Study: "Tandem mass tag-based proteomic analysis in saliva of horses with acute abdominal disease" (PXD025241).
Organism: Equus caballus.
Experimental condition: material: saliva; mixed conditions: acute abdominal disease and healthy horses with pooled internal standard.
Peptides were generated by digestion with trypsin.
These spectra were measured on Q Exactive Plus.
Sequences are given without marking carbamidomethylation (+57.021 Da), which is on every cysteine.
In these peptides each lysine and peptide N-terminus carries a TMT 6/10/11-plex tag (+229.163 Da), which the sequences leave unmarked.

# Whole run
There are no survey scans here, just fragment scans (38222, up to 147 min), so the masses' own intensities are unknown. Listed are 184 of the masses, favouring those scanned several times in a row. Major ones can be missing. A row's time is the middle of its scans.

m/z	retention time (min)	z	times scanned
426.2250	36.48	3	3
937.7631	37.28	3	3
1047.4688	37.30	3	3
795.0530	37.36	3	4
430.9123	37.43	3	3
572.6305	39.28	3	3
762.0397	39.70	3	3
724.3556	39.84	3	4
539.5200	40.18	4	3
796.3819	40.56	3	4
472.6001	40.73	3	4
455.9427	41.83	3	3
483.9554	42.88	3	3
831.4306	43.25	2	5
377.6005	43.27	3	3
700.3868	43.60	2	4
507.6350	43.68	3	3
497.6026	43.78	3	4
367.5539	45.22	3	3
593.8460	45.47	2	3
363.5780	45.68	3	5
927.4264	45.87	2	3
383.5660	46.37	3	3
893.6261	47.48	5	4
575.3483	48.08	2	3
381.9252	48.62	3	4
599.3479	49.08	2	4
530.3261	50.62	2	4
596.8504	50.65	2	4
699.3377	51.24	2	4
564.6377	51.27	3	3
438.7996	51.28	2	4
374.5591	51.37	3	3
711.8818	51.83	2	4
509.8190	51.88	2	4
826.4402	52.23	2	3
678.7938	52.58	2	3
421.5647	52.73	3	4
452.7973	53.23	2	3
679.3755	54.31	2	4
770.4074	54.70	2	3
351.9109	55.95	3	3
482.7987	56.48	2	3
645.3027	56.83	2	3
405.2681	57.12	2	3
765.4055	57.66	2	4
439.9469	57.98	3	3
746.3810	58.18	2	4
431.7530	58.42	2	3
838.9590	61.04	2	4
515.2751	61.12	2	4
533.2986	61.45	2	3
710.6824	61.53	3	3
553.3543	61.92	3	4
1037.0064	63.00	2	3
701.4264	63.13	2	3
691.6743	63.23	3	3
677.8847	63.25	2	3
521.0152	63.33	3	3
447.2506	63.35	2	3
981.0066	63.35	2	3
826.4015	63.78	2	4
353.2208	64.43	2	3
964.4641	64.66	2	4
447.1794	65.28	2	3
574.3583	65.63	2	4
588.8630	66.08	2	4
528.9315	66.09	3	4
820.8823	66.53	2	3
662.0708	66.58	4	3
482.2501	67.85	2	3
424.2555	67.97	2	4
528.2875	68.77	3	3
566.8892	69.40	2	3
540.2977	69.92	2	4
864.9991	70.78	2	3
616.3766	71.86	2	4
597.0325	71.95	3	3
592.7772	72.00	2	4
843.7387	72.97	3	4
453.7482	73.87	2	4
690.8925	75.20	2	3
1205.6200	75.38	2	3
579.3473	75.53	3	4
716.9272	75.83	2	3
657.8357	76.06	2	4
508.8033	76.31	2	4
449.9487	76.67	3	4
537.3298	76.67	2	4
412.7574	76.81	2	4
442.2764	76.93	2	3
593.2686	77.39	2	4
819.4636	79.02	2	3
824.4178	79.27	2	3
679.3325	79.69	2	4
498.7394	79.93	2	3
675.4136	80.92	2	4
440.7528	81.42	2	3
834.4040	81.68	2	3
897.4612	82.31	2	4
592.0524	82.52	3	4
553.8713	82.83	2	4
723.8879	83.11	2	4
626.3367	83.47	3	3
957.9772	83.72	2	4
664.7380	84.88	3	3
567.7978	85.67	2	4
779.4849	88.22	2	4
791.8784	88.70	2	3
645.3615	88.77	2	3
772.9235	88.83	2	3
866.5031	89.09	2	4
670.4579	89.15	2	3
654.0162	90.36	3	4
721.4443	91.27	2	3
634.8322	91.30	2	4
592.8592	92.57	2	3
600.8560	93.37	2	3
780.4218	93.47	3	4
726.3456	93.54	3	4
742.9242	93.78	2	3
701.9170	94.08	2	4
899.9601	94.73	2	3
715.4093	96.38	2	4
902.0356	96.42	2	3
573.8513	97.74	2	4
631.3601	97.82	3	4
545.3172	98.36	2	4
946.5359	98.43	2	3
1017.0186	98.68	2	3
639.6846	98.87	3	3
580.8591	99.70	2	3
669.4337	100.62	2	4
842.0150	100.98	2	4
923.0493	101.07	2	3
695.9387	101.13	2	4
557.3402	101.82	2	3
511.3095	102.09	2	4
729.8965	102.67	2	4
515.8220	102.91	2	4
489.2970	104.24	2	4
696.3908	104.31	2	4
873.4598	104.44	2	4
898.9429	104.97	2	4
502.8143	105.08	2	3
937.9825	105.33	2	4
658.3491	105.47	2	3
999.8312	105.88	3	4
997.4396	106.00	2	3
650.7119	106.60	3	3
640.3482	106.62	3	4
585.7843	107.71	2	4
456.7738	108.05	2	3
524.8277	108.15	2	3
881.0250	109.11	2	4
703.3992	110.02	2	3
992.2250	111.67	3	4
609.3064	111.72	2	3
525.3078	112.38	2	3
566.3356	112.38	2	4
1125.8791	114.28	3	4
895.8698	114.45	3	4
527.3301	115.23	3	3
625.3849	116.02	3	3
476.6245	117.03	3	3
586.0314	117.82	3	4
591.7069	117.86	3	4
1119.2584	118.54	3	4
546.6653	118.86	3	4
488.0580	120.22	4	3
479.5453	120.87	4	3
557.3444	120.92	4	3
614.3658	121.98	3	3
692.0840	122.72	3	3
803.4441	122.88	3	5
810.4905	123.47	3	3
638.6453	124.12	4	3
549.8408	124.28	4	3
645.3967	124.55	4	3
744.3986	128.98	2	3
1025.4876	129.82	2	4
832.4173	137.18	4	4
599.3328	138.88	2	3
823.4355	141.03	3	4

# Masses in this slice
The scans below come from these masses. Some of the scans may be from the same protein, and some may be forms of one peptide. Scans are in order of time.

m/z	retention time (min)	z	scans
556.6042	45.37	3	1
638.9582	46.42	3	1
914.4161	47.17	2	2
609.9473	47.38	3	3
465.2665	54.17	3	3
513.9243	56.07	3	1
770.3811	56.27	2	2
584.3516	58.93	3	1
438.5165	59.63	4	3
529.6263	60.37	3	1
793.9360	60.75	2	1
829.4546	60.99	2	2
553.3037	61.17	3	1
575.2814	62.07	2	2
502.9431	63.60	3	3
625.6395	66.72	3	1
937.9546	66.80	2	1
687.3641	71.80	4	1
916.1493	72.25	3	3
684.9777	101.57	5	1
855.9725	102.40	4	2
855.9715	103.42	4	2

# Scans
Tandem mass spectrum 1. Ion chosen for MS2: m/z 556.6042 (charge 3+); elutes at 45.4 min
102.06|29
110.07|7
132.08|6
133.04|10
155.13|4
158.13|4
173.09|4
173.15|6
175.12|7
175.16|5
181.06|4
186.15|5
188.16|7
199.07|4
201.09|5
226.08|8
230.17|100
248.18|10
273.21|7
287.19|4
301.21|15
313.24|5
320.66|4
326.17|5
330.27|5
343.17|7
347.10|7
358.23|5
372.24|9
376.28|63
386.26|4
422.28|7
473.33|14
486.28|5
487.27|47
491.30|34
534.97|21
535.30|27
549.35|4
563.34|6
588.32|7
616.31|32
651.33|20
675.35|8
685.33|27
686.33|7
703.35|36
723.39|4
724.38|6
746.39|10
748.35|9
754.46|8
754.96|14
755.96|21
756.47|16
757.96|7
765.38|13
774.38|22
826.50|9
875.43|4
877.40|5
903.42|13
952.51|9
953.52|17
Match: AADESAENCDK
Confidence in the match: almost certain, 99%
Alternative assignments: none
Peak identities:
| m/z | ion |
|---|---|
| 230.17 | cleaved tag |
| 376.28 | y1 |
| 487.27 | b3 |
| 703.35 | b5 |
| 491.30 | y2 |
| 616.31 | b4 |
| 102.06 | E immonium |
| 685.33 | b5-H2O |
| 774.38 | b6 |
| 651.33 | y3 |
| 301.21 | b1 |
| 765.38 | y4 |
| 903.42 | b7 |
| 133.04 | C(cam) immonium |
| 746.39 | a6 |
| 372.24 | b2 |
| 748.35 | y4-NH3 |
| 675.35 | a5 |
| 273.21 | a1 |
| 588.32 | a4 |
| 877.40 | y5-NH3 |
| 201.09 | internal AE |
| 326.17 | y3++ |
| 875.43 | a7 |
| 173.09 | internal AE-CO |

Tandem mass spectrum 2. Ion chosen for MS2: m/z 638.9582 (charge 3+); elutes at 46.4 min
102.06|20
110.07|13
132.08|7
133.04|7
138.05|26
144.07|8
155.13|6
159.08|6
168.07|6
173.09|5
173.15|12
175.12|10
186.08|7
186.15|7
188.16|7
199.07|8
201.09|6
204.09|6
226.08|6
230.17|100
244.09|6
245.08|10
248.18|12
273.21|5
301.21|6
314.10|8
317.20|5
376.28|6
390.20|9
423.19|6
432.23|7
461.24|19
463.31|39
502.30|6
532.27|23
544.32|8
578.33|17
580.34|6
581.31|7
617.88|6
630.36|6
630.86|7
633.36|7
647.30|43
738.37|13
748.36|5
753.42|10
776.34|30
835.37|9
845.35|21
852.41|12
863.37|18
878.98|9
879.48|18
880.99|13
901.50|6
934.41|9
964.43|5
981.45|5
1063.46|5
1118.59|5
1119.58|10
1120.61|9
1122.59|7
Match: CAADESAENCDKS
Confidence in the match: almost certain, 99%
Alternative assignments: none
Peak identities:
| m/z | ion |
|---|---|
| 230.17 | cleaved tag |
| 647.30 | b4 |
| 463.31 | y2 |
| 776.34 | b5 |
| 532.27 | b3 |
| 102.06 | E immonium |
| 461.24 | b2 |
| 863.37 | b6 |
| 578.33 | y3 |
| 738.37 | y4 |
| 852.41 | y5 |
| 934.41 | b7 |
| 835.37 | y5-NH3 |
| 390.20 | b1 |
| 133.04 | C(cam) immonium |
| 981.45 | y6 |
| 1063.46 | b8 |

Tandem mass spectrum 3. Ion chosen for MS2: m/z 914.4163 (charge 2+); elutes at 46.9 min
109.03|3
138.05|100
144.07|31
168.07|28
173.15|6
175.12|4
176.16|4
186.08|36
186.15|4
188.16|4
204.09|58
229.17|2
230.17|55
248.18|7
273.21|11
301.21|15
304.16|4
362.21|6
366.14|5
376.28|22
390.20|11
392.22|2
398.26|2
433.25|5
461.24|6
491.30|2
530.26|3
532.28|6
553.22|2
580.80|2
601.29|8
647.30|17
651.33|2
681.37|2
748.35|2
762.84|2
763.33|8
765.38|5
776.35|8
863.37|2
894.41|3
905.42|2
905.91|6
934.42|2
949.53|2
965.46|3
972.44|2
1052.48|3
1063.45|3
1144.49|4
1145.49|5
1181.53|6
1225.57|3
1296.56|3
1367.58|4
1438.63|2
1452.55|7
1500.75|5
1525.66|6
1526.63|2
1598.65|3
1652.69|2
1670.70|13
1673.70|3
Compared with scan 2, the neutral mass is about 87.03 Da lighter. Recurring here: scan 2's b1, b2, b3, b4, b5, b6, b7 and b8. Moved by the same mass: that scan's y2 to 376.28 (y1 here), y3 to 491.30 (y2 here), y4 to 651.33 (y3 here), y5 to 765.38 (y4 here), y6 to 894.41 (y5 here).
Match: CAADESAENCDK
Confidence in the match: almost certain, 99%
Alternative assignments: none
Peak identities:
| m/z | ion |
|---|---|
| 230.17 | cleaved tag |
| 376.28 | y1 |
| 647.30 | b4 |
| 390.20 | b1 |
| 776.35 | b5 |
| 1452.55 | b11 |
| 362.21 | a1 |
| 1181.53 | y8 |
| 461.24 | b2 |
| 532.28 | b3 |
| 905.91 | p-NH3++ |
| 765.38 | y4 |
| 433.25 | a2 |
| 1367.58 | y10 |
| 1063.45 | b8 |
| 894.41 | y5 |
| 1052.48 | y7 |
| 965.46 | y6 |
| 1296.56 | y9 |
| 491.30 | y2 |
| 905.42 | p-H2O++ |
| 651.33 | y3 |
| 934.42 | b7 |
| 748.35 | y4-NH3 |
| 863.37 | b6 |
| 1438.63 | y11 |

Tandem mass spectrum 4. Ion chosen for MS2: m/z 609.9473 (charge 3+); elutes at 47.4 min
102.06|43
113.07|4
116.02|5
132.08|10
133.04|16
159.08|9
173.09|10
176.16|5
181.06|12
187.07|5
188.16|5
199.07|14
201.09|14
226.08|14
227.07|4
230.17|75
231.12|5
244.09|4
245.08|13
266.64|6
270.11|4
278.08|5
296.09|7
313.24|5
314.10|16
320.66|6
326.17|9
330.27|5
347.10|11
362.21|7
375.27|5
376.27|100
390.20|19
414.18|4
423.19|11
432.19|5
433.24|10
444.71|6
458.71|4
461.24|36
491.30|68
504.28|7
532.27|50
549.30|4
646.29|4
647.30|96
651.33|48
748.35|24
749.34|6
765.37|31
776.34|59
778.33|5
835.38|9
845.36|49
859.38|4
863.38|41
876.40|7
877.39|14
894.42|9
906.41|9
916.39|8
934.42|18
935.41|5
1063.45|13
The same neutral mass as scan 3, in a different charge state and at about the same time. Recurring here: that scan's b6, b7, b8, y1, y2, y3, y4 and y5.
Match: CAADESAENCDK
Confidence in the match: almost certain, 99%
Alternative assignments: none
Peak identities:
| m/z | ion |
|---|---|
| 376.27 | y1 |
| 647.30 | b4 |
| 230.17 | cleaved tag |
| 491.30 | y2 |
| 776.34 | b5 |
| 532.27 | b3 |
| 845.36 | b6-H2O |
| 651.33 | y3 |
| 102.06 | E immonium |
| 863.38 | b6 |
| 461.24 | b2 |
| 765.37 | y4 |
| 748.35 | y4-NH3 |
| 390.20 | b1 |
| 934.42 | b7 |
| 133.04 | C(cam) immonium |
| 877.39 | y5-NH3 |
| 226.08 | internal EN-H2O |
| 201.09 | internal AE |
| 1063.45 | b8 |
| 245.08 | internal DE |
| 433.24 | a2 |
| 173.09 | internal AE-CO |
| 326.17 | y3++ |
| 894.42 | y5 |
| 159.08 | internal SA |
| 835.38 | a6 |
| 504.28 | a3 |
| 362.21 | a1 |
| 187.07 | internal AD |
| 244.09 | internal EN |
| 227.07 | internal DE-H2O |

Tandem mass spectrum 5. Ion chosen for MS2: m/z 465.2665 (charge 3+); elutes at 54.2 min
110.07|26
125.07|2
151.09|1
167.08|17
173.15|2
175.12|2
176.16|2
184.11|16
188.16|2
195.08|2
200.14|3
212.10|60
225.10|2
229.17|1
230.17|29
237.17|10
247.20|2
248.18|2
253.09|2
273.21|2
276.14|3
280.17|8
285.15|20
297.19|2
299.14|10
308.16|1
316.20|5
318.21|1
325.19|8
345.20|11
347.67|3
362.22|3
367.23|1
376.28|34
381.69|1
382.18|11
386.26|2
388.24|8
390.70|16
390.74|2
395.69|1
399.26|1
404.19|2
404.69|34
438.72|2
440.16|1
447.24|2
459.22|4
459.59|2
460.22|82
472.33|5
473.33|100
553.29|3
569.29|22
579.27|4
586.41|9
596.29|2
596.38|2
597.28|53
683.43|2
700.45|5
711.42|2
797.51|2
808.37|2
Match: DDHPNLPK
Confidence in the match: almost certain, 99%
Alternative assignments: none
Peak identities:
| m/z | ion |
|---|---|
| 473.33 | y2 |
| 460.22 | b2 |
| 212.10 | internal PN |
| 597.28 | b3 |
| 404.69 | b5++ |
| 376.28 | y1 |
| 230.17 | cleaved tag |
| 110.07 | H immonium |
| 569.29 | a3 |
| 184.11 | internal PN-CO |
| 345.20 | b1 |
| 299.14 | b3++ |
| 237.17 | y2++ |
| 586.41 | y3 |
| 325.19 | internal PNL |
| 700.45 | y4 |
| 579.27 | b3-H2O |
| 347.67 | b4++ |
| 797.51 | y5 |
| 683.43 | y4-NH3 |
| 808.37 | b5 |
| 253.09 | internal DH |
| 459.59 | p-NH3+++ |
| 225.10 | internal DH-CO |
| 390.74 | y5-NH3++ |
| 399.26 | y5++ |
| 395.69 | b5-H2O++ |

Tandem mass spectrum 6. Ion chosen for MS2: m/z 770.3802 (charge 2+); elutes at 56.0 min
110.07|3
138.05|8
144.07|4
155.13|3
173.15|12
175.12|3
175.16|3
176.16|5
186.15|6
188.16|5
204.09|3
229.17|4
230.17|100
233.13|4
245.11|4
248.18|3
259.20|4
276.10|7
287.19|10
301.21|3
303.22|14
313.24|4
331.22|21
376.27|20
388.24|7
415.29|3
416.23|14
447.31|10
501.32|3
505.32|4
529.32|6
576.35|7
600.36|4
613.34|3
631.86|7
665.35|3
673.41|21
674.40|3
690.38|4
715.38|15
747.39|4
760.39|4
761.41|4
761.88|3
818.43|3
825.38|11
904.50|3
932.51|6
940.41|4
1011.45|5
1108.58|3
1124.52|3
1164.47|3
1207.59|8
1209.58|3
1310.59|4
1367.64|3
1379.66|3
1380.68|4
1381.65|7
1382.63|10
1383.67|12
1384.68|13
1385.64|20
Match: GELADCCEK
Confidence in the match: almost certain, 99%
Alternative assignments: none
Peak identities:
| m/z | ion |
|---|---|
| 230.17 | cleaved tag |
| 376.27 | y1 |
| 715.38 | b5 |
| 416.23 | b2 |
| 825.38 | y4 |
| 287.19 | b1 |
| 388.24 | a2 |
| 529.32 | b3 |
| 1011.45 | y6 |
| 600.36 | b4 |
| 940.41 | y5 |
| 505.32 | y2 |
| 259.20 | a1 |
| 1124.52 | y7 |
| 1164.47 | b8 |
| 501.32 | a3 |
| 665.35 | y3 |

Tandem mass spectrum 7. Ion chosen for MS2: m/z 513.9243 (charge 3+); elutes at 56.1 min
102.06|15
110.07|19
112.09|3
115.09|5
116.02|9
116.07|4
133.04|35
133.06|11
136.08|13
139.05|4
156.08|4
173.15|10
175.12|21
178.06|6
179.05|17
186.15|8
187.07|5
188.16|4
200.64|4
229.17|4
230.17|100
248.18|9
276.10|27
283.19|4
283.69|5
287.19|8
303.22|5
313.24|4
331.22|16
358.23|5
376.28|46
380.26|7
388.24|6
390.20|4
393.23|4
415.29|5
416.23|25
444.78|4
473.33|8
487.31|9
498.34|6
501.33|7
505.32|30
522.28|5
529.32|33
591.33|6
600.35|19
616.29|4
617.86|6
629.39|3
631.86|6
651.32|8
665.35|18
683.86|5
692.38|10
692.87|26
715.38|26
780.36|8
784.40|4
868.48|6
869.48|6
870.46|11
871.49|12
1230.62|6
Same neutral mass as scan 6, in a different charge state and at about the same time. Shared peaks include that scan's b1, b2, b3, b4, b5, y1, y2 and y3.
Match: GELADCCEK
Confidence in the match: almost certain, 99%
Alternative assignments: none
Peak identities:
| m/z | ion |
|---|---|
| 230.17 | cleaved tag |
| 376.28 | y1 |
| 133.04 | C(cam) immonium |
| 529.32 | b3 |
| 505.32 | y2 |
| 715.38 | b5 |
| 416.23 | b2 |
| 600.35 | b4 |
| 665.35 | y3 |
| 102.06 | E immonium |
| 487.31 | y2-H2O |
| 287.19 | b1 |
| 388.24 | a2 |

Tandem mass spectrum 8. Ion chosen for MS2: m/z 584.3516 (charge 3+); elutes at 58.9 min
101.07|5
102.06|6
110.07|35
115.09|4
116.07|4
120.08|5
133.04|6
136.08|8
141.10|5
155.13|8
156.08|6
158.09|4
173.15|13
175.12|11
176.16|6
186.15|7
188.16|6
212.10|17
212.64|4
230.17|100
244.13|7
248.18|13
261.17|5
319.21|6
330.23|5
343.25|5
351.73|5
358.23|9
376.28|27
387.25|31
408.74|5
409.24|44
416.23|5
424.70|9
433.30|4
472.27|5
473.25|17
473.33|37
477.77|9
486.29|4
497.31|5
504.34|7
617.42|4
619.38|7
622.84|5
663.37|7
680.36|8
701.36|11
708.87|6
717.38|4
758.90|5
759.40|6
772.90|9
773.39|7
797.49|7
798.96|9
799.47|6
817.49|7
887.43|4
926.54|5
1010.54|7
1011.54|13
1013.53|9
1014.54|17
Compared with scan 5, the neutral mass is about 357.26 Da heavier. Recurring here: scan 5's y1 and y2. Moved by the same mass, divided by the ion's charge: scan 5's b2 to 817.49 (b3 here), b3++ to 477.77 (b4++ here).
Match: KDDHPNLPK
Confidence in the match: highly likely, 95%
Alternative assignments: none
Peak identities:
| m/z | ion |
|---|---|
| 230.17 | cleaved tag |
| 409.24 | b3++ |
| 473.33 | y2 |
| 110.07 | H immonium |
| 376.28 | y1 |
| 477.77 | b4++ |
| 817.49 | b3 |
| 799.47 | b3-H2O |
| 351.73 | b2++ |

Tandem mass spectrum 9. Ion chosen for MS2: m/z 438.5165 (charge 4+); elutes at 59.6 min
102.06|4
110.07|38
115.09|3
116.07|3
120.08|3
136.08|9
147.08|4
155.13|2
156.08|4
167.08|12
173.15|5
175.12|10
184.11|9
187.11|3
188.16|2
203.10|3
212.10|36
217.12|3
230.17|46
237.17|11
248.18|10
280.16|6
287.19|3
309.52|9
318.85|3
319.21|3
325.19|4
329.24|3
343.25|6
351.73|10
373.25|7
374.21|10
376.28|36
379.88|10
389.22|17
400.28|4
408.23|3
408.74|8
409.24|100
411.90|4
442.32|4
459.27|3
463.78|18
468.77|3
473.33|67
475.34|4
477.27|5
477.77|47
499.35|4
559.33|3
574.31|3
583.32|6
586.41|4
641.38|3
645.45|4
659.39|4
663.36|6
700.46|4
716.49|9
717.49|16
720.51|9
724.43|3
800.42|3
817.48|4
The same neutral mass as scan 8, in a different charge state. Recurring here: scan 8's b2++, b3, b3++, b4++, y1 and y2.
Match: KDDHPNLPK
Confidence in the match: almost certain, 99%
Alternative assignments: none
Peak identities:
| m/z | ion |
|---|---|
| 409.24 | b3++ |
| 473.33 | y2 |
| 477.77 | b4++ |
| 230.17 | cleaved tag |
| 110.07 | H immonium |
| 376.28 | y1 |
| 212.10 | internal PN |
| 389.22 | b6+++ |
| 237.17 | y2++ |
| 351.73 | b2++ |
| 184.11 | internal PN-CO |
| 583.32 | b6++ |
| 586.41 | y3 |
| 325.19 | internal PNL |
| 817.48 | b3 |
| 700.46 | y4 |
| 459.27 | y6-NH3++ |
| 468.77 | b4-H2O++ |
| 574.31 | b6-H2O++ |
| 318.85 | b4+++ |

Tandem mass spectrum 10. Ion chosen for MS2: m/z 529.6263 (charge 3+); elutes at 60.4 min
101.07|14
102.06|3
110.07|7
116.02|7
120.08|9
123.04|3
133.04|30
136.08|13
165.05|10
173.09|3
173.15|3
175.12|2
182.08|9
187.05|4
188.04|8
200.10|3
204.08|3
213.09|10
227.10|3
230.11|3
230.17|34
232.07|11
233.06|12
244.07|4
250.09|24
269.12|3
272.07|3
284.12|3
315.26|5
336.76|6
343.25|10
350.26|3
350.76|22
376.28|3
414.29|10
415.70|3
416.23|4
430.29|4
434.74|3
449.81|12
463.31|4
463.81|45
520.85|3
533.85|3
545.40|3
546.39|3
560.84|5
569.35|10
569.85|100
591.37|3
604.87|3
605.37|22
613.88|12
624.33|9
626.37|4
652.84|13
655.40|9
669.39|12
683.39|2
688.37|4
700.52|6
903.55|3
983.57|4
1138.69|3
Match: LKPEPDAQCA
Confidence in the match: almost certain, 99%
Alternative assignments: none
Peak identities:
| m/z | ion |
|---|---|
| 569.85 | b6++ |
| 463.81 | b4++ |
| 230.17 | cleaved tag |
| 133.04 | C(cam) immonium |
| 250.09 | y2 |
| 605.37 | b7++ |
| 350.76 | b2++ |
| 101.07 | Q immonium |
| 669.39 | b8++ |
| 232.07 | y2-H2O |
| 213.09 | internal PD |
| 343.25 | b1 |
| 700.52 | b2 |
| 560.84 | b6-H2O++ |
| 315.26 | a1 |
| 200.10 | internal AQ |
| 284.12 | internal PDA |
| 1138.69 | b6 |
| 102.06 | E immonium |
| 227.10 | internal PE |

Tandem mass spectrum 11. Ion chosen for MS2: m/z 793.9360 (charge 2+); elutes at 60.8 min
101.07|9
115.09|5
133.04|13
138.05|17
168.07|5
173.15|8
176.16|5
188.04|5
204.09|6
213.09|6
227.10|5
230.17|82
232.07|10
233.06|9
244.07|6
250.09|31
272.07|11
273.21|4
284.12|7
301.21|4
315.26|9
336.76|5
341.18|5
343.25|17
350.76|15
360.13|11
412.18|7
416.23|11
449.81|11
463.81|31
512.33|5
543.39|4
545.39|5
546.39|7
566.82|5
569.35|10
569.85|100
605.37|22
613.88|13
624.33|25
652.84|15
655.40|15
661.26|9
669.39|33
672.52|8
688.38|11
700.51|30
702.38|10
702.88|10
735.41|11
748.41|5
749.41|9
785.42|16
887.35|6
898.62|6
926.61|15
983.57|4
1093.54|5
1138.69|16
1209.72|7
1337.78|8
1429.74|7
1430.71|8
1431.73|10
Same neutral mass as scan 10, at another charge and at about the same time. The peaks in common include that scan's b1, b2, b6, b6++, b7++, b8++ and y2.
Match: LKPEPDAQCA
Confidence in the match: almost certain, 99%
Alternative assignments: none
Peak identities:
| m/z | ion |
|---|---|
| 569.85 | b6++ |
| 230.17 | cleaved tag |
| 669.39 | b8++ |
| 250.09 | y2 |
| 700.51 | b2 |
| 605.37 | b7++ |
| 343.25 | b1 |
| 1138.69 | b6 |
| 785.42 | p-NH3++ |
| 926.61 | b4 |
| 133.04 | C(cam) immonium |
| 360.13 | y3-H2O |
| 232.07 | y2-H2O |
| 749.41 | b9++ |
| 661.26 | y6 |
| 315.26 | a1 |
| 101.07 | Q immonium |
| 1337.78 | b8 |
| 672.52 | a2 |
| 412.18 | internal PDAQ |
| 284.12 | internal PDA |
| 1209.72 | b7 |
| 887.35 | y8 |
| 213.09 | internal PD |
| 898.62 | a4 |
| 227.10 | internal PE |
| 512.33 | b5++ |

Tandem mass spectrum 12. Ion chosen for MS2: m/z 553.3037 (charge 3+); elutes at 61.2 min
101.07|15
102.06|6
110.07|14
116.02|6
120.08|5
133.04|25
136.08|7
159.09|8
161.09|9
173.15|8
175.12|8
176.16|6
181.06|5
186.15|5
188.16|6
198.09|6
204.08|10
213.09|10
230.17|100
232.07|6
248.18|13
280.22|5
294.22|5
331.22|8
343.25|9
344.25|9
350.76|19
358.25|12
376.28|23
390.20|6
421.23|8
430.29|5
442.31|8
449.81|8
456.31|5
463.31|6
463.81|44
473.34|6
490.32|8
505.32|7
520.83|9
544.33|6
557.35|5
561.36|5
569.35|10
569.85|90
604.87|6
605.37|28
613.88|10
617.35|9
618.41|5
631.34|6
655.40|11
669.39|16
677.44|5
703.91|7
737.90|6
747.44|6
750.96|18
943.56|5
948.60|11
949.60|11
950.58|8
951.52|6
Relative to scan 11, the neutral mass is about 71.03 Da heavier. The peaks in common include that scan's b1, b6++, b7++ and b8++.
Match: LKPEPDAQCAA
Confidence in the match: almost certain, 99%
Alternative assignments: none
Peak identities:
| m/z | ion |
|---|---|
| 230.17 | cleaved tag |
| 569.85 | b6++ |
| 463.81 | b4++ |
| 605.37 | b7++ |
| 133.04 | C(cam) immonium |
| 350.76 | b2++ |
| 669.39 | b8++ |
| 101.07 | Q immonium |
| 343.25 | b1 |
| 161.09 | y2 |
| 102.06 | E immonium |

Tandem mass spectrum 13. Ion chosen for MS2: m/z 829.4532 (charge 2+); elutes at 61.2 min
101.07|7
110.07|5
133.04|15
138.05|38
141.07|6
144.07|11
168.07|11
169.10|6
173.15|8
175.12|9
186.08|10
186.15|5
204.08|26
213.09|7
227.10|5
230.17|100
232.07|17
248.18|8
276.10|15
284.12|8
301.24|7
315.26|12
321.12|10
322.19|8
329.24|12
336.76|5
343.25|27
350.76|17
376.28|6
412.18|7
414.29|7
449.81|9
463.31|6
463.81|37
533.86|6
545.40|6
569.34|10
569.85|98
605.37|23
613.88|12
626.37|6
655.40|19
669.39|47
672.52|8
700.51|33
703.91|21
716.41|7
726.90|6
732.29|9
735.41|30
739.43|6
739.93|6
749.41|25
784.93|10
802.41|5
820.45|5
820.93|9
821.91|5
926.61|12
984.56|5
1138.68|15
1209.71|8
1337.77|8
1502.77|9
The same neutral mass as scan 12, in a different charge state and at about the same time. Shared peaks include that scan's b1, b6++, b7++ and b8++.
Match: LKPEPDAQCAA
Confidence in the match: almost certain, 99%
Alternative assignments: none
Peak identities:
| m/z | ion |
|---|---|
| 230.17 | cleaved tag |
| 569.85 | b6++ |
| 669.39 | b8++ |
| 700.51 | b2 |
| 343.25 | b1 |
| 749.41 | b9++ |
| 605.37 | b7++ |
| 133.04 | C(cam) immonium |
| 1138.68 | b6 |
| 315.26 | a1 |
| 926.61 | b4 |
| 784.93 | b10++ |
| 321.12 | y3 |
| 820.93 | p-NH3++ |
| 732.29 | y7 |
| 284.12 | internal PDA |
| 672.52 | a2 |
| 1337.77 | b8 |
| 1209.71 | b7 |
| 101.07 | Q immonium |
| 412.18 | internal PDAQ |
| 820.45 | p-H2O++ |

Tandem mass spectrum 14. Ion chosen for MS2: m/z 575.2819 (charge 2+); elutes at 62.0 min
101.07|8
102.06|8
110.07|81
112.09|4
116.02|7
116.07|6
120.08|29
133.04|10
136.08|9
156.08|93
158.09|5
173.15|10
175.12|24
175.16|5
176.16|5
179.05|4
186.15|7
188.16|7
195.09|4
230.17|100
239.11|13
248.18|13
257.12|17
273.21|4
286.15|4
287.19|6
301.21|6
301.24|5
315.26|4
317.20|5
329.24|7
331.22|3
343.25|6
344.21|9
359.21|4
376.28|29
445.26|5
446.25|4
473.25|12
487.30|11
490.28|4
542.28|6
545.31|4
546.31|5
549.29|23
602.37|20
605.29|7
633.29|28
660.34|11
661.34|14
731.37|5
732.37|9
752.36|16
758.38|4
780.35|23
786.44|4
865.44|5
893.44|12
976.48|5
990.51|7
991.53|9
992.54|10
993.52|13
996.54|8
Match: NECFLTH
Confidence in the match: almost certain, 98%
Alternative assignments: none
Peak identities:
| m/z | ion |
|---|---|
| 230.17 | cleaved tag |
| 156.08 | y1 |
| 110.07 | H immonium |
| 120.08 | F immonium |
| 633.29 | b3 |
| 780.35 | b4 |
| 257.12 | y2 |
| 752.36 | a4 |
| 239.11 | y2-H2O |
| 473.25 | b2 |
| 893.44 | b5 |
| 133.04 | C(cam) immonium |
| 344.21 | b1 |
| 102.06 | E immonium |
| 605.29 | a3 |
| 445.26 | a2 |
| 865.44 | a5 |
| 976.48 | b6-H2O |

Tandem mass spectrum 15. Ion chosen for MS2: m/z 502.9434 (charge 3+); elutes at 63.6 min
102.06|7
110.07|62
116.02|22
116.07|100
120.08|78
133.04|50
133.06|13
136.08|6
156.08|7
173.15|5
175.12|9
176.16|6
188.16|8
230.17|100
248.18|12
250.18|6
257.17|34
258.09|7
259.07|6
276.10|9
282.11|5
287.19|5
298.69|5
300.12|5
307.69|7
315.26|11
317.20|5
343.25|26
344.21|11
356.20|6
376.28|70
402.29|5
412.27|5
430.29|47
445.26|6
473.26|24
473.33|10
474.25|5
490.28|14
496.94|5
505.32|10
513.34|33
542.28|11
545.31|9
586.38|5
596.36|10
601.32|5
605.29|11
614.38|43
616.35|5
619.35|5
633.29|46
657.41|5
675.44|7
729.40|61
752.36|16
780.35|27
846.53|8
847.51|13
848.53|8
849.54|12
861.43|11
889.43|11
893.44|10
Relative to scan 14, the neutral mass is about 357.26 Da heavier. The peaks in common include scan 14's b1, b2, b3, b4 and b5. Shifted by that mass: scan 14's y1 to 513.34 (y2 here), y2 to 614.38 (y3 here).
Match: NECFLTHK
Confidence in the match: almost certain, 99%
Alternative assignments: none
Peak identities:
| m/z | ion |
|---|---|
| 230.17 | cleaved tag |
| 120.08 | F immonium |
| 376.28 | y1 |
| 110.07 | H immonium |
| 133.04 | C(cam) immonium |
| 633.29 | b3 |
| 614.38 | y3 |
| 257.17 | y2++ |
| 513.34 | y2 |
| 780.35 | b4 |
| 473.26 | b2 |
| 752.36 | a4 |
| 344.21 | b1 |
| 605.29 | a3 |
| 893.44 | b5 |
| 102.06 | E immonium |
| 307.69 | y3++ |
| 445.26 | a2 |
| 496.94 | p-H2O+++ |
| 298.69 | y3-H2O++ |

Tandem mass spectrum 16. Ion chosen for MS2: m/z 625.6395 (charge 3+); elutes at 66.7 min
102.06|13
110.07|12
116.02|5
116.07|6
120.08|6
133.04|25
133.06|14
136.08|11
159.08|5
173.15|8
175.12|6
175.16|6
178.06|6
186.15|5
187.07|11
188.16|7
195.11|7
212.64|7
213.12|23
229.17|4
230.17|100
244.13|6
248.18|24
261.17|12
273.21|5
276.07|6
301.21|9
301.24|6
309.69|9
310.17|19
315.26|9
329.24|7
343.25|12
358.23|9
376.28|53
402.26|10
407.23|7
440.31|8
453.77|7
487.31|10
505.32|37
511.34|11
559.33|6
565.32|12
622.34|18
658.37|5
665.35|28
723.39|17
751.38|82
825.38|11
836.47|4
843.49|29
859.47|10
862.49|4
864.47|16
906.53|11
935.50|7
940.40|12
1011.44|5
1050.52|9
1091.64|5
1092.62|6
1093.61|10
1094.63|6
Compared with scan 7, the neutral mass is about 335.15 Da heavier. The peaks in common include that scan's y1, y2 and y3. Shifted by that mass: that scan's b1 to 622.34 (b4 here), b2 to 751.38 (b5 here), b3 to 864.47 (b6 here), b4 to 935.50 (b7 here), b5 to 1050.52 (b8 here).
Match: ATYGELADCCEK
Confidence in the match: almost certain, 99%
Alternative assignments: none
Peak identities:
| m/z | ion |
|---|---|
| 230.17 | cleaved tag |
| 751.38 | b5 |
| 376.28 | y1 |
| 505.32 | y2 |
| 665.35 | y3 |
| 133.04 | C(cam) immonium |
| 622.34 | b4 |
| 723.39 | a5 |
| 864.47 | b6 |
| 102.06 | E immonium |
| 565.32 | b3 |
| 940.40 | y5 |
| 136.08 | Y immonium |
| 825.38 | y4 |
| 402.26 | b2 |
| 487.31 | y2-H2O |
| 1050.52 | b8 |
| 301.21 | b1 |
| 935.50 | b7 |
| 273.21 | a1 |
| 1011.44 | y6 |
| 836.47 | a6 |

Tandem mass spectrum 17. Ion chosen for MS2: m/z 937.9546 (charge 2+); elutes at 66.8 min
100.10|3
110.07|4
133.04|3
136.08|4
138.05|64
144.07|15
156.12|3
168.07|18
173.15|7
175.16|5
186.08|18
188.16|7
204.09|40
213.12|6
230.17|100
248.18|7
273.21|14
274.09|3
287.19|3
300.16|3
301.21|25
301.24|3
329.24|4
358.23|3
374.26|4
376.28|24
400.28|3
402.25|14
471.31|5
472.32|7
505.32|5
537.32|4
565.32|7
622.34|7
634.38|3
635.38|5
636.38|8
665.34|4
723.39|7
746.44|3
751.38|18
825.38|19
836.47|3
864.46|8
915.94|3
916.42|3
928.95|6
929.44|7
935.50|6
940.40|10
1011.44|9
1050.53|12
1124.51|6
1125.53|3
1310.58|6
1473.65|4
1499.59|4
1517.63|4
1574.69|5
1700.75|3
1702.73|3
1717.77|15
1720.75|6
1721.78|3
The same neutral mass as scan 16, at another charge and at about the same time. Recurring here: that scan's b7, b8, y1, y2, y3, y4, y5 and y6.
Match: ATYGELADCCEK
Confidence in the match: almost certain, 99%
Alternative assignments: none
Peak identities:
| m/z | ion |
|---|---|
| 230.17 | cleaved tag |
| 301.21 | b1 |
| 376.28 | y1 |
| 825.38 | y4 |
| 751.38 | b5 |
| 273.21 | a1 |
| 402.25 | b2 |
| 1050.53 | b8 |
| 940.40 | y5 |
| 1011.44 | y6 |
| 864.46 | b6 |
| 929.44 | p-NH3++ |
| 723.39 | a5 |
| 622.34 | b4 |
| 565.32 | b3 |
| 1310.58 | y9 |
| 928.95 | p-H2O++ |
| 935.50 | b7 |
| 1124.51 | y7 |
| 505.32 | y2 |
| 1574.69 | y11 |
| 374.26 | a2 |
| 665.34 | y3 |
| 1473.65 | y10 |
| 136.08 | Y immonium |
| 537.32 | a3 |
| 133.04 | C(cam) immonium |
| 300.16 | internal GEL |

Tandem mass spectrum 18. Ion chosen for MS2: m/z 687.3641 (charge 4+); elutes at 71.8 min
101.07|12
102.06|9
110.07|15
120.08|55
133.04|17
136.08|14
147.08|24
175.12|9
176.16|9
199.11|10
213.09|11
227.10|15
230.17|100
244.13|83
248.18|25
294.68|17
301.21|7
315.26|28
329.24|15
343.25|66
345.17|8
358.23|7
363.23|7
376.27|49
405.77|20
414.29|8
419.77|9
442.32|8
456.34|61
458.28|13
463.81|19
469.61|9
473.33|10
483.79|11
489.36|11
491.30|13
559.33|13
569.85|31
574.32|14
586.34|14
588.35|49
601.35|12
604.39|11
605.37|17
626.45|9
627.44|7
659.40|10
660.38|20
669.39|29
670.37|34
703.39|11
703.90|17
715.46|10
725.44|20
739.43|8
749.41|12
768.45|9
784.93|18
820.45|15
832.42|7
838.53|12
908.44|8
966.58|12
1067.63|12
Compared with scan 13, the neutral mass is about 1088.54 Da heavier. Shared peaks include that scan's b1, b6++, b7++, b8++, b9++ and b10++.
Match: LKPEPDAQCAAFQEDPDK
Confidence in the match: almost certain, 99%
Alternative assignments: none
Peak identities:
| m/z | ion |
|---|---|
| 230.17 | cleaved tag |
| 343.25 | b1 |
| 120.08 | F immonium |
| 376.27 | y1 |
| 588.35 | y3 |
| 569.85 | b6++ |
| 669.39 | b8++ |
| 315.26 | a1 |
| 463.81 | b4++ |
| 784.93 | b10++ |
| 133.04 | C(cam) immonium |
| 294.68 | y3++ |
| 605.37 | b7++ |
| 820.45 | b11++ |
| 491.30 | y2 |
| 101.07 | Q immonium |
| 749.41 | b9++ |
| 703.39 | y4 |
| 102.06 | E immonium |
| 832.42 | y5 |

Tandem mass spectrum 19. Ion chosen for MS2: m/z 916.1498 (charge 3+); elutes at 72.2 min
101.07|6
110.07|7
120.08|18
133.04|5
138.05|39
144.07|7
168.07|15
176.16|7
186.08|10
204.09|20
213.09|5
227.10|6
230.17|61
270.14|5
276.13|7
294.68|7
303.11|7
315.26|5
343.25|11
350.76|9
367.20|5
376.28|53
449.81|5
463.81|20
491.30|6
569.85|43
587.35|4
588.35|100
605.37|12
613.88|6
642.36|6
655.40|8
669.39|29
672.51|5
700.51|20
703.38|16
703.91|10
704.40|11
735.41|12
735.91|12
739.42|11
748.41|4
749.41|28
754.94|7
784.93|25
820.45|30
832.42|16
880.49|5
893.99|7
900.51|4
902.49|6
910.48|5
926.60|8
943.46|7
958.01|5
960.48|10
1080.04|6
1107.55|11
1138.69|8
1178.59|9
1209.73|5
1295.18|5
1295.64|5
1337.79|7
Same neutral mass as scan 18, at another charge and at about the same time. The peaks in common include scan 18's b10++, b11++, y1, y2, y3, y3++, y4 and y5.
Match: LKPEPDAQCAAFQEDPDK
Confidence in the match: almost certain, 99%
Alternative assignments: none
Peak identities:
| m/z | ion |
|---|---|
| 588.35 | y3 |
| 230.17 | cleaved tag |
| 376.28 | y1 |
| 569.85 | b6++ |
| 820.45 | b11++ |
| 669.39 | b8++ |
| 749.41 | b9++ |
| 784.93 | b10++ |
| 700.51 | b2 |
| 463.81 | b4++ |
| 120.08 | F immonium |
| 832.42 | y5 |
| 703.38 | y4 |
| 605.37 | b7++ |
| 343.25 | b1 |
| 1107.55 | y7 |
| 960.48 | y6 |
| 350.76 | b2++ |
| 1178.59 | y8 |
| 1138.69 | b6 |
| 926.60 | b4 |
| 893.99 | b12++ |
| 303.11 | internal CAA |
| 294.68 | y3++ |
| 1337.79 | b8 |
| 943.46 | y6-NH3 |
| 276.13 | internal FQ |
| 101.07 | Q immonium |
| 1080.04 | b15++ |
| 227.10 | internal PE |
| 491.30 | y2 |
| 133.04 | C(cam) immonium |
| 315.26 | a1 |
| 1209.73 | b7 |
| 958.01 | b13++ |
| 672.51 | a2 |
| 213.09 | internal PD |
| 910.48 | p-NH3+++ |

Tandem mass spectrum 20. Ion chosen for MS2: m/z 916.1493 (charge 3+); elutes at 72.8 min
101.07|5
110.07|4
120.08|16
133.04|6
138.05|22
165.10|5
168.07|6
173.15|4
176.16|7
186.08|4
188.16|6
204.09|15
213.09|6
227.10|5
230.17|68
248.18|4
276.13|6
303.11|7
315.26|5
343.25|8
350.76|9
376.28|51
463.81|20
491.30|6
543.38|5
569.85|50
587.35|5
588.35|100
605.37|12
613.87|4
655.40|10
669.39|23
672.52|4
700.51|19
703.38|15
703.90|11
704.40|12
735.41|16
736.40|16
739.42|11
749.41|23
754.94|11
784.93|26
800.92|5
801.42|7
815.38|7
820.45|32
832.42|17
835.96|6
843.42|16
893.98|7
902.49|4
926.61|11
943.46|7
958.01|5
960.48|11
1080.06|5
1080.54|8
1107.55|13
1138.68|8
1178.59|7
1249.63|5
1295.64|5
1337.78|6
Same neutral mass as scan 18, in a different charge state. Recurring here: scan 18's b9++, b10++, b11++, y1, y2, y3, y4 and y5.
Match: LKPEPDAQCAAFQEDPDK
Confidence in the match: almost certain, 99%
Alternative assignments: none
Peak identities:
| m/z | ion |
|---|---|
| 588.35 | y3 |
| 230.17 | cleaved tag |
| 376.28 | y1 |
| 569.85 | b6++ |
| 820.45 | b11++ |
| 784.93 | b10++ |
| 669.39 | b8++ |
| 749.41 | b9++ |
| 463.81 | b4++ |
| 700.51 | b2 |
| 832.42 | y5 |
| 120.08 | F immonium |
| 703.38 | y4 |
| 1107.55 | y7 |
| 605.37 | b7++ |
| 960.48 | y6 |
| 926.61 | b4 |
| 350.76 | b2++ |
| 1138.68 | b6 |
| 343.25 | b1 |
| 1178.59 | y8 |
| 943.46 | y6-NH3 |
| 893.98 | b12++ |
| 303.11 | internal CAA |
| 276.13 | internal FQ |
| 213.09 | internal PD |
| 133.04 | C(cam) immonium |
| 1337.78 | b8 |
| 491.30 | y2 |
| 101.07 | Q immonium |
| 227.10 | internal PE |
| 315.26 | a1 |
| 1249.63 | y9 |
| 958.01 | b13++ |
| 672.52 | a2 |

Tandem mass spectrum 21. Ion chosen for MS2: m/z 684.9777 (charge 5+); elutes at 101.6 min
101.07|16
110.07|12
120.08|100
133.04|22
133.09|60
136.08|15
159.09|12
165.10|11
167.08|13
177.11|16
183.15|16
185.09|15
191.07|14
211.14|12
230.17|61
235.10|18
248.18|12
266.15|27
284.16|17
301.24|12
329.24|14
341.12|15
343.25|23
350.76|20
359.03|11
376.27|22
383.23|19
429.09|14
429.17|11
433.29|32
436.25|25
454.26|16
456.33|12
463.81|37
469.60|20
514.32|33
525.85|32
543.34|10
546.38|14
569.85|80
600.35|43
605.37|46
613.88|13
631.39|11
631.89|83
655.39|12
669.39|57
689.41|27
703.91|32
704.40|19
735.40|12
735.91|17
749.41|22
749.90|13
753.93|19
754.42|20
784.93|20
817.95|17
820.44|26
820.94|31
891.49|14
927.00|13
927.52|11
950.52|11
Compared with scan 19, this peptide measures about 674.42 Da heavier. Recurring here: that scan's b4++, b6++, b7++, b8++, b9++, b10++, b11++ and y1. Shifted by that mass, divided by the ion's charge: scan 19's y3++ to 631.89 (y7++ here).
Match: LKPEPDAQCAAFQEDPDKFLGK
Confidence in the match: almost certain, 99%
Alternative assignments: none
Peak identities:
| m/z | ion |
|---|---|
| 120.08 | F immonium |
| 631.89 | y7++ |
| 569.85 | b6++ |
| 230.17 | cleaved tag |
| 669.39 | b8++ |
| 605.37 | b7++ |
| 463.81 | b4++ |
| 525.85 | y5++ |
| 433.29 | y2 |
| 820.94 | b11++ 13C |
| 689.41 | y8++ |
| 820.44 | b11++ |
| 343.25 | b1 |
| 133.04 | C(cam) immonium |
| 376.27 | y1 |
| 749.41 | b9++ |
| 784.93 | b10++ |
| 754.42 | y9++ 13C |
| 350.76 | b2++ |
| 753.93 | y9++ |
| 817.95 | y10++ |
| 101.07 | Q immonium |
| 891.49 | y11++ |
| 546.38 | y3 |
| 927.00 | y12++ |

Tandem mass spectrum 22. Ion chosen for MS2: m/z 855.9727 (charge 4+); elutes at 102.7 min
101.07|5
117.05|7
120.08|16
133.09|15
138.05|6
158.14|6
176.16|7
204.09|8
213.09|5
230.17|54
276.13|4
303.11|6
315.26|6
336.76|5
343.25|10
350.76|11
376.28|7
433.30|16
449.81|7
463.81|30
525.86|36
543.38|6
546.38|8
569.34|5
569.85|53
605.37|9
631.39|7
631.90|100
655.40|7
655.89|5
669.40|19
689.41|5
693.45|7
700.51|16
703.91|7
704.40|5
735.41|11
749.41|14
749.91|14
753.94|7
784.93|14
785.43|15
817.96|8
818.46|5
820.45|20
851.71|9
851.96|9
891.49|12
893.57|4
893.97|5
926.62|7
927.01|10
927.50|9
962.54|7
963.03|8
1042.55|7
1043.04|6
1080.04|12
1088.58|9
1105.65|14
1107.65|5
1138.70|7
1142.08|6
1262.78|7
The same neutral mass as scan 21, in a different charge state. The peaks in common include scan 21's y3, y5++, y7++, y8++, y9++, y10++, y11++ and y12++.
Match: LKPEPDAQCAAFQEDPDKFLGK
Confidence in the match: almost certain, 99%
Alternative assignments: none
Peak identities:
| m/z | ion |
|---|---|
| 631.90 | y7++ |
| 230.17 | cleaved tag |
| 569.85 | b6++ |
| 525.86 | y5++ |
| 463.81 | b4++ |
| 820.45 | b11++ |
| 669.40 | b8++ |
| 433.30 | y2 |
| 700.51 | b2 |
| 120.08 | F immonium |
| 785.43 | b10++ 13C |
| 749.91 | b9++ 13C |
| 749.41 | b9++ |
| 784.93 | b10++ |
| 891.49 | y11++ |
| 1080.04 | b15++ |
| 350.76 | b2++ |
| 343.25 | b1 |
| 927.01 | y12++ |
| 851.71 | p-NH3++++ |
| 851.96 | p-NH3++++ 13C |
| 605.37 | b7++ |
| 546.38 | y3 |
| 817.96 | y10++ |
| 753.94 | y9++ |
| 1262.78 | y7 |
| 1042.55 | y14++ |
| 693.45 | y4 |
| 1138.70 | b6 |
| 376.28 | y1 |
| 962.54 | y13++ |
| 315.26 | a1 |
| 303.11 | internal CAA |
| 1142.08 | y16++ |
| 689.41 | y8++ |
| 213.09 | internal PD |
| 893.97 | b12++ |
| 101.07 | Q immonium |
| 276.13 | internal FQ |

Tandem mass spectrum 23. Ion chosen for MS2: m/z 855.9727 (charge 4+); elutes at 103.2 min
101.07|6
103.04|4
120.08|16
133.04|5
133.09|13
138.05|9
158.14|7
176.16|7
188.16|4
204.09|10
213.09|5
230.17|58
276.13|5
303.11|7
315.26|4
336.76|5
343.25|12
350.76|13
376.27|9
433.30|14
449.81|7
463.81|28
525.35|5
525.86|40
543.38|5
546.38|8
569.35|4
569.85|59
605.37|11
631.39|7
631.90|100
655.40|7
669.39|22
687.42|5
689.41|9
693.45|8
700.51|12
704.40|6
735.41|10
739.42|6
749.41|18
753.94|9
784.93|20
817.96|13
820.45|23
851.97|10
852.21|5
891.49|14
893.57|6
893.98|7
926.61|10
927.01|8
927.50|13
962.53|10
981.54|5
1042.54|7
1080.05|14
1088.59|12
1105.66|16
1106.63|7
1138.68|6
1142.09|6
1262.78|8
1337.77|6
Same precursor as scan 22. Shared peaks include that scan's y8++, y9++, y10++, y11++, y12++, y13++, y14++ and y16++.
Match: LKPEPDAQCAAFQEDPDKFLGK
Confidence in the match: almost certain, 99%
Alternative assignments: none
Peak identities:
| m/z | ion |
|---|---|
| 631.90 | y7++ |
| 569.85 | b6++ |
| 230.17 | cleaved tag |
| 525.86 | y5++ |
| 463.81 | b4++ |
| 820.45 | b11++ |
| 669.39 | b8++ |
| 784.93 | b10++ |
| 749.41 | b9++ |
| 120.08 | F immonium |
| 433.30 | y2 |
| 1080.05 | b15++ |
| 891.49 | y11++ |
| 350.76 | b2++ |
| 817.96 | y10++ |
| 700.51 | b2 |
| 343.25 | b1 |
| 605.37 | b7++ |
| 962.53 | y13++ |
| 926.61 | b4 |
| 376.27 | y1 |
| 689.41 | y8++ |
| 753.94 | y9++ |
| 1262.78 | y7 |
| 693.45 | y4 |
| 546.38 | y3 |
| 927.01 | y12++ |
| 1042.54 | y14++ |
| 303.11 | internal CAA |
| 893.98 | b12++ |
| 1138.68 | b6 |
| 1337.77 | b8 |
| 101.07 | Q immonium |
| 1142.09 | y16++ |
| 276.13 | internal FQ |
| 133.04 | C(cam) immonium |
| 213.09 | internal PD |
| 315.26 | a1 |

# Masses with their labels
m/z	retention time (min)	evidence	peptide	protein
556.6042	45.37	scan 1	AADESAENCDK	ALB
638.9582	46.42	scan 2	CAADESAENCDKS	ALB
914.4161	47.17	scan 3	CAADESAENCDK	ALB
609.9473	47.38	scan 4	CAADESAENCDK	ALB
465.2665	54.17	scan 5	DDHPNLPK	ALB
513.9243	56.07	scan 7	GELADCCEK	ALB
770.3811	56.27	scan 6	GELADCCEK	ALB
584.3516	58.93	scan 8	KDDHPNLPK	ALB
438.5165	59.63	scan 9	KDDHPNLPK	ALB
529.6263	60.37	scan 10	LKPEPDAQCA	ALB
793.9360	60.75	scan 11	LKPEPDAQCA	ALB
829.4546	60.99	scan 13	LKPEPDAQCAA	ALB
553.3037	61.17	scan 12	LKPEPDAQCAA	ALB
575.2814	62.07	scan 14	NECFLTH	ALB
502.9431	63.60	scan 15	NECFLTHK	ALB
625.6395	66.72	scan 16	ATYGELADCCEK	ALB
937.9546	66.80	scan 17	ATYGELADCCEK	ALB
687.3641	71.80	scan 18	LKPEPDAQCAAFQEDPDK	ALB
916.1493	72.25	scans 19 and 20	LKPEPDAQCAAFQEDPDK	ALB
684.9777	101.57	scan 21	LKPEPDAQCAAFQEDPDKFLGK	ALB
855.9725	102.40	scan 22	LKPEPDAQCAAFQEDPDKFLGK	ALB
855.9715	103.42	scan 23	LKPEPDAQCAAFQEDPDKFLGK	ALB

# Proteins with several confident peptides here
- Scans 1, 2, 3, 4, 5, 6, 7, 8, 9, 10, 11, 12, 13, 14, 15, 16, 17, 18, 19, 20, 21, 22 and 23: 13 peptides of Albumin (ALB, P35747). These scans cover residues 77-89, 106-117 and 123-160 of its 607 residues.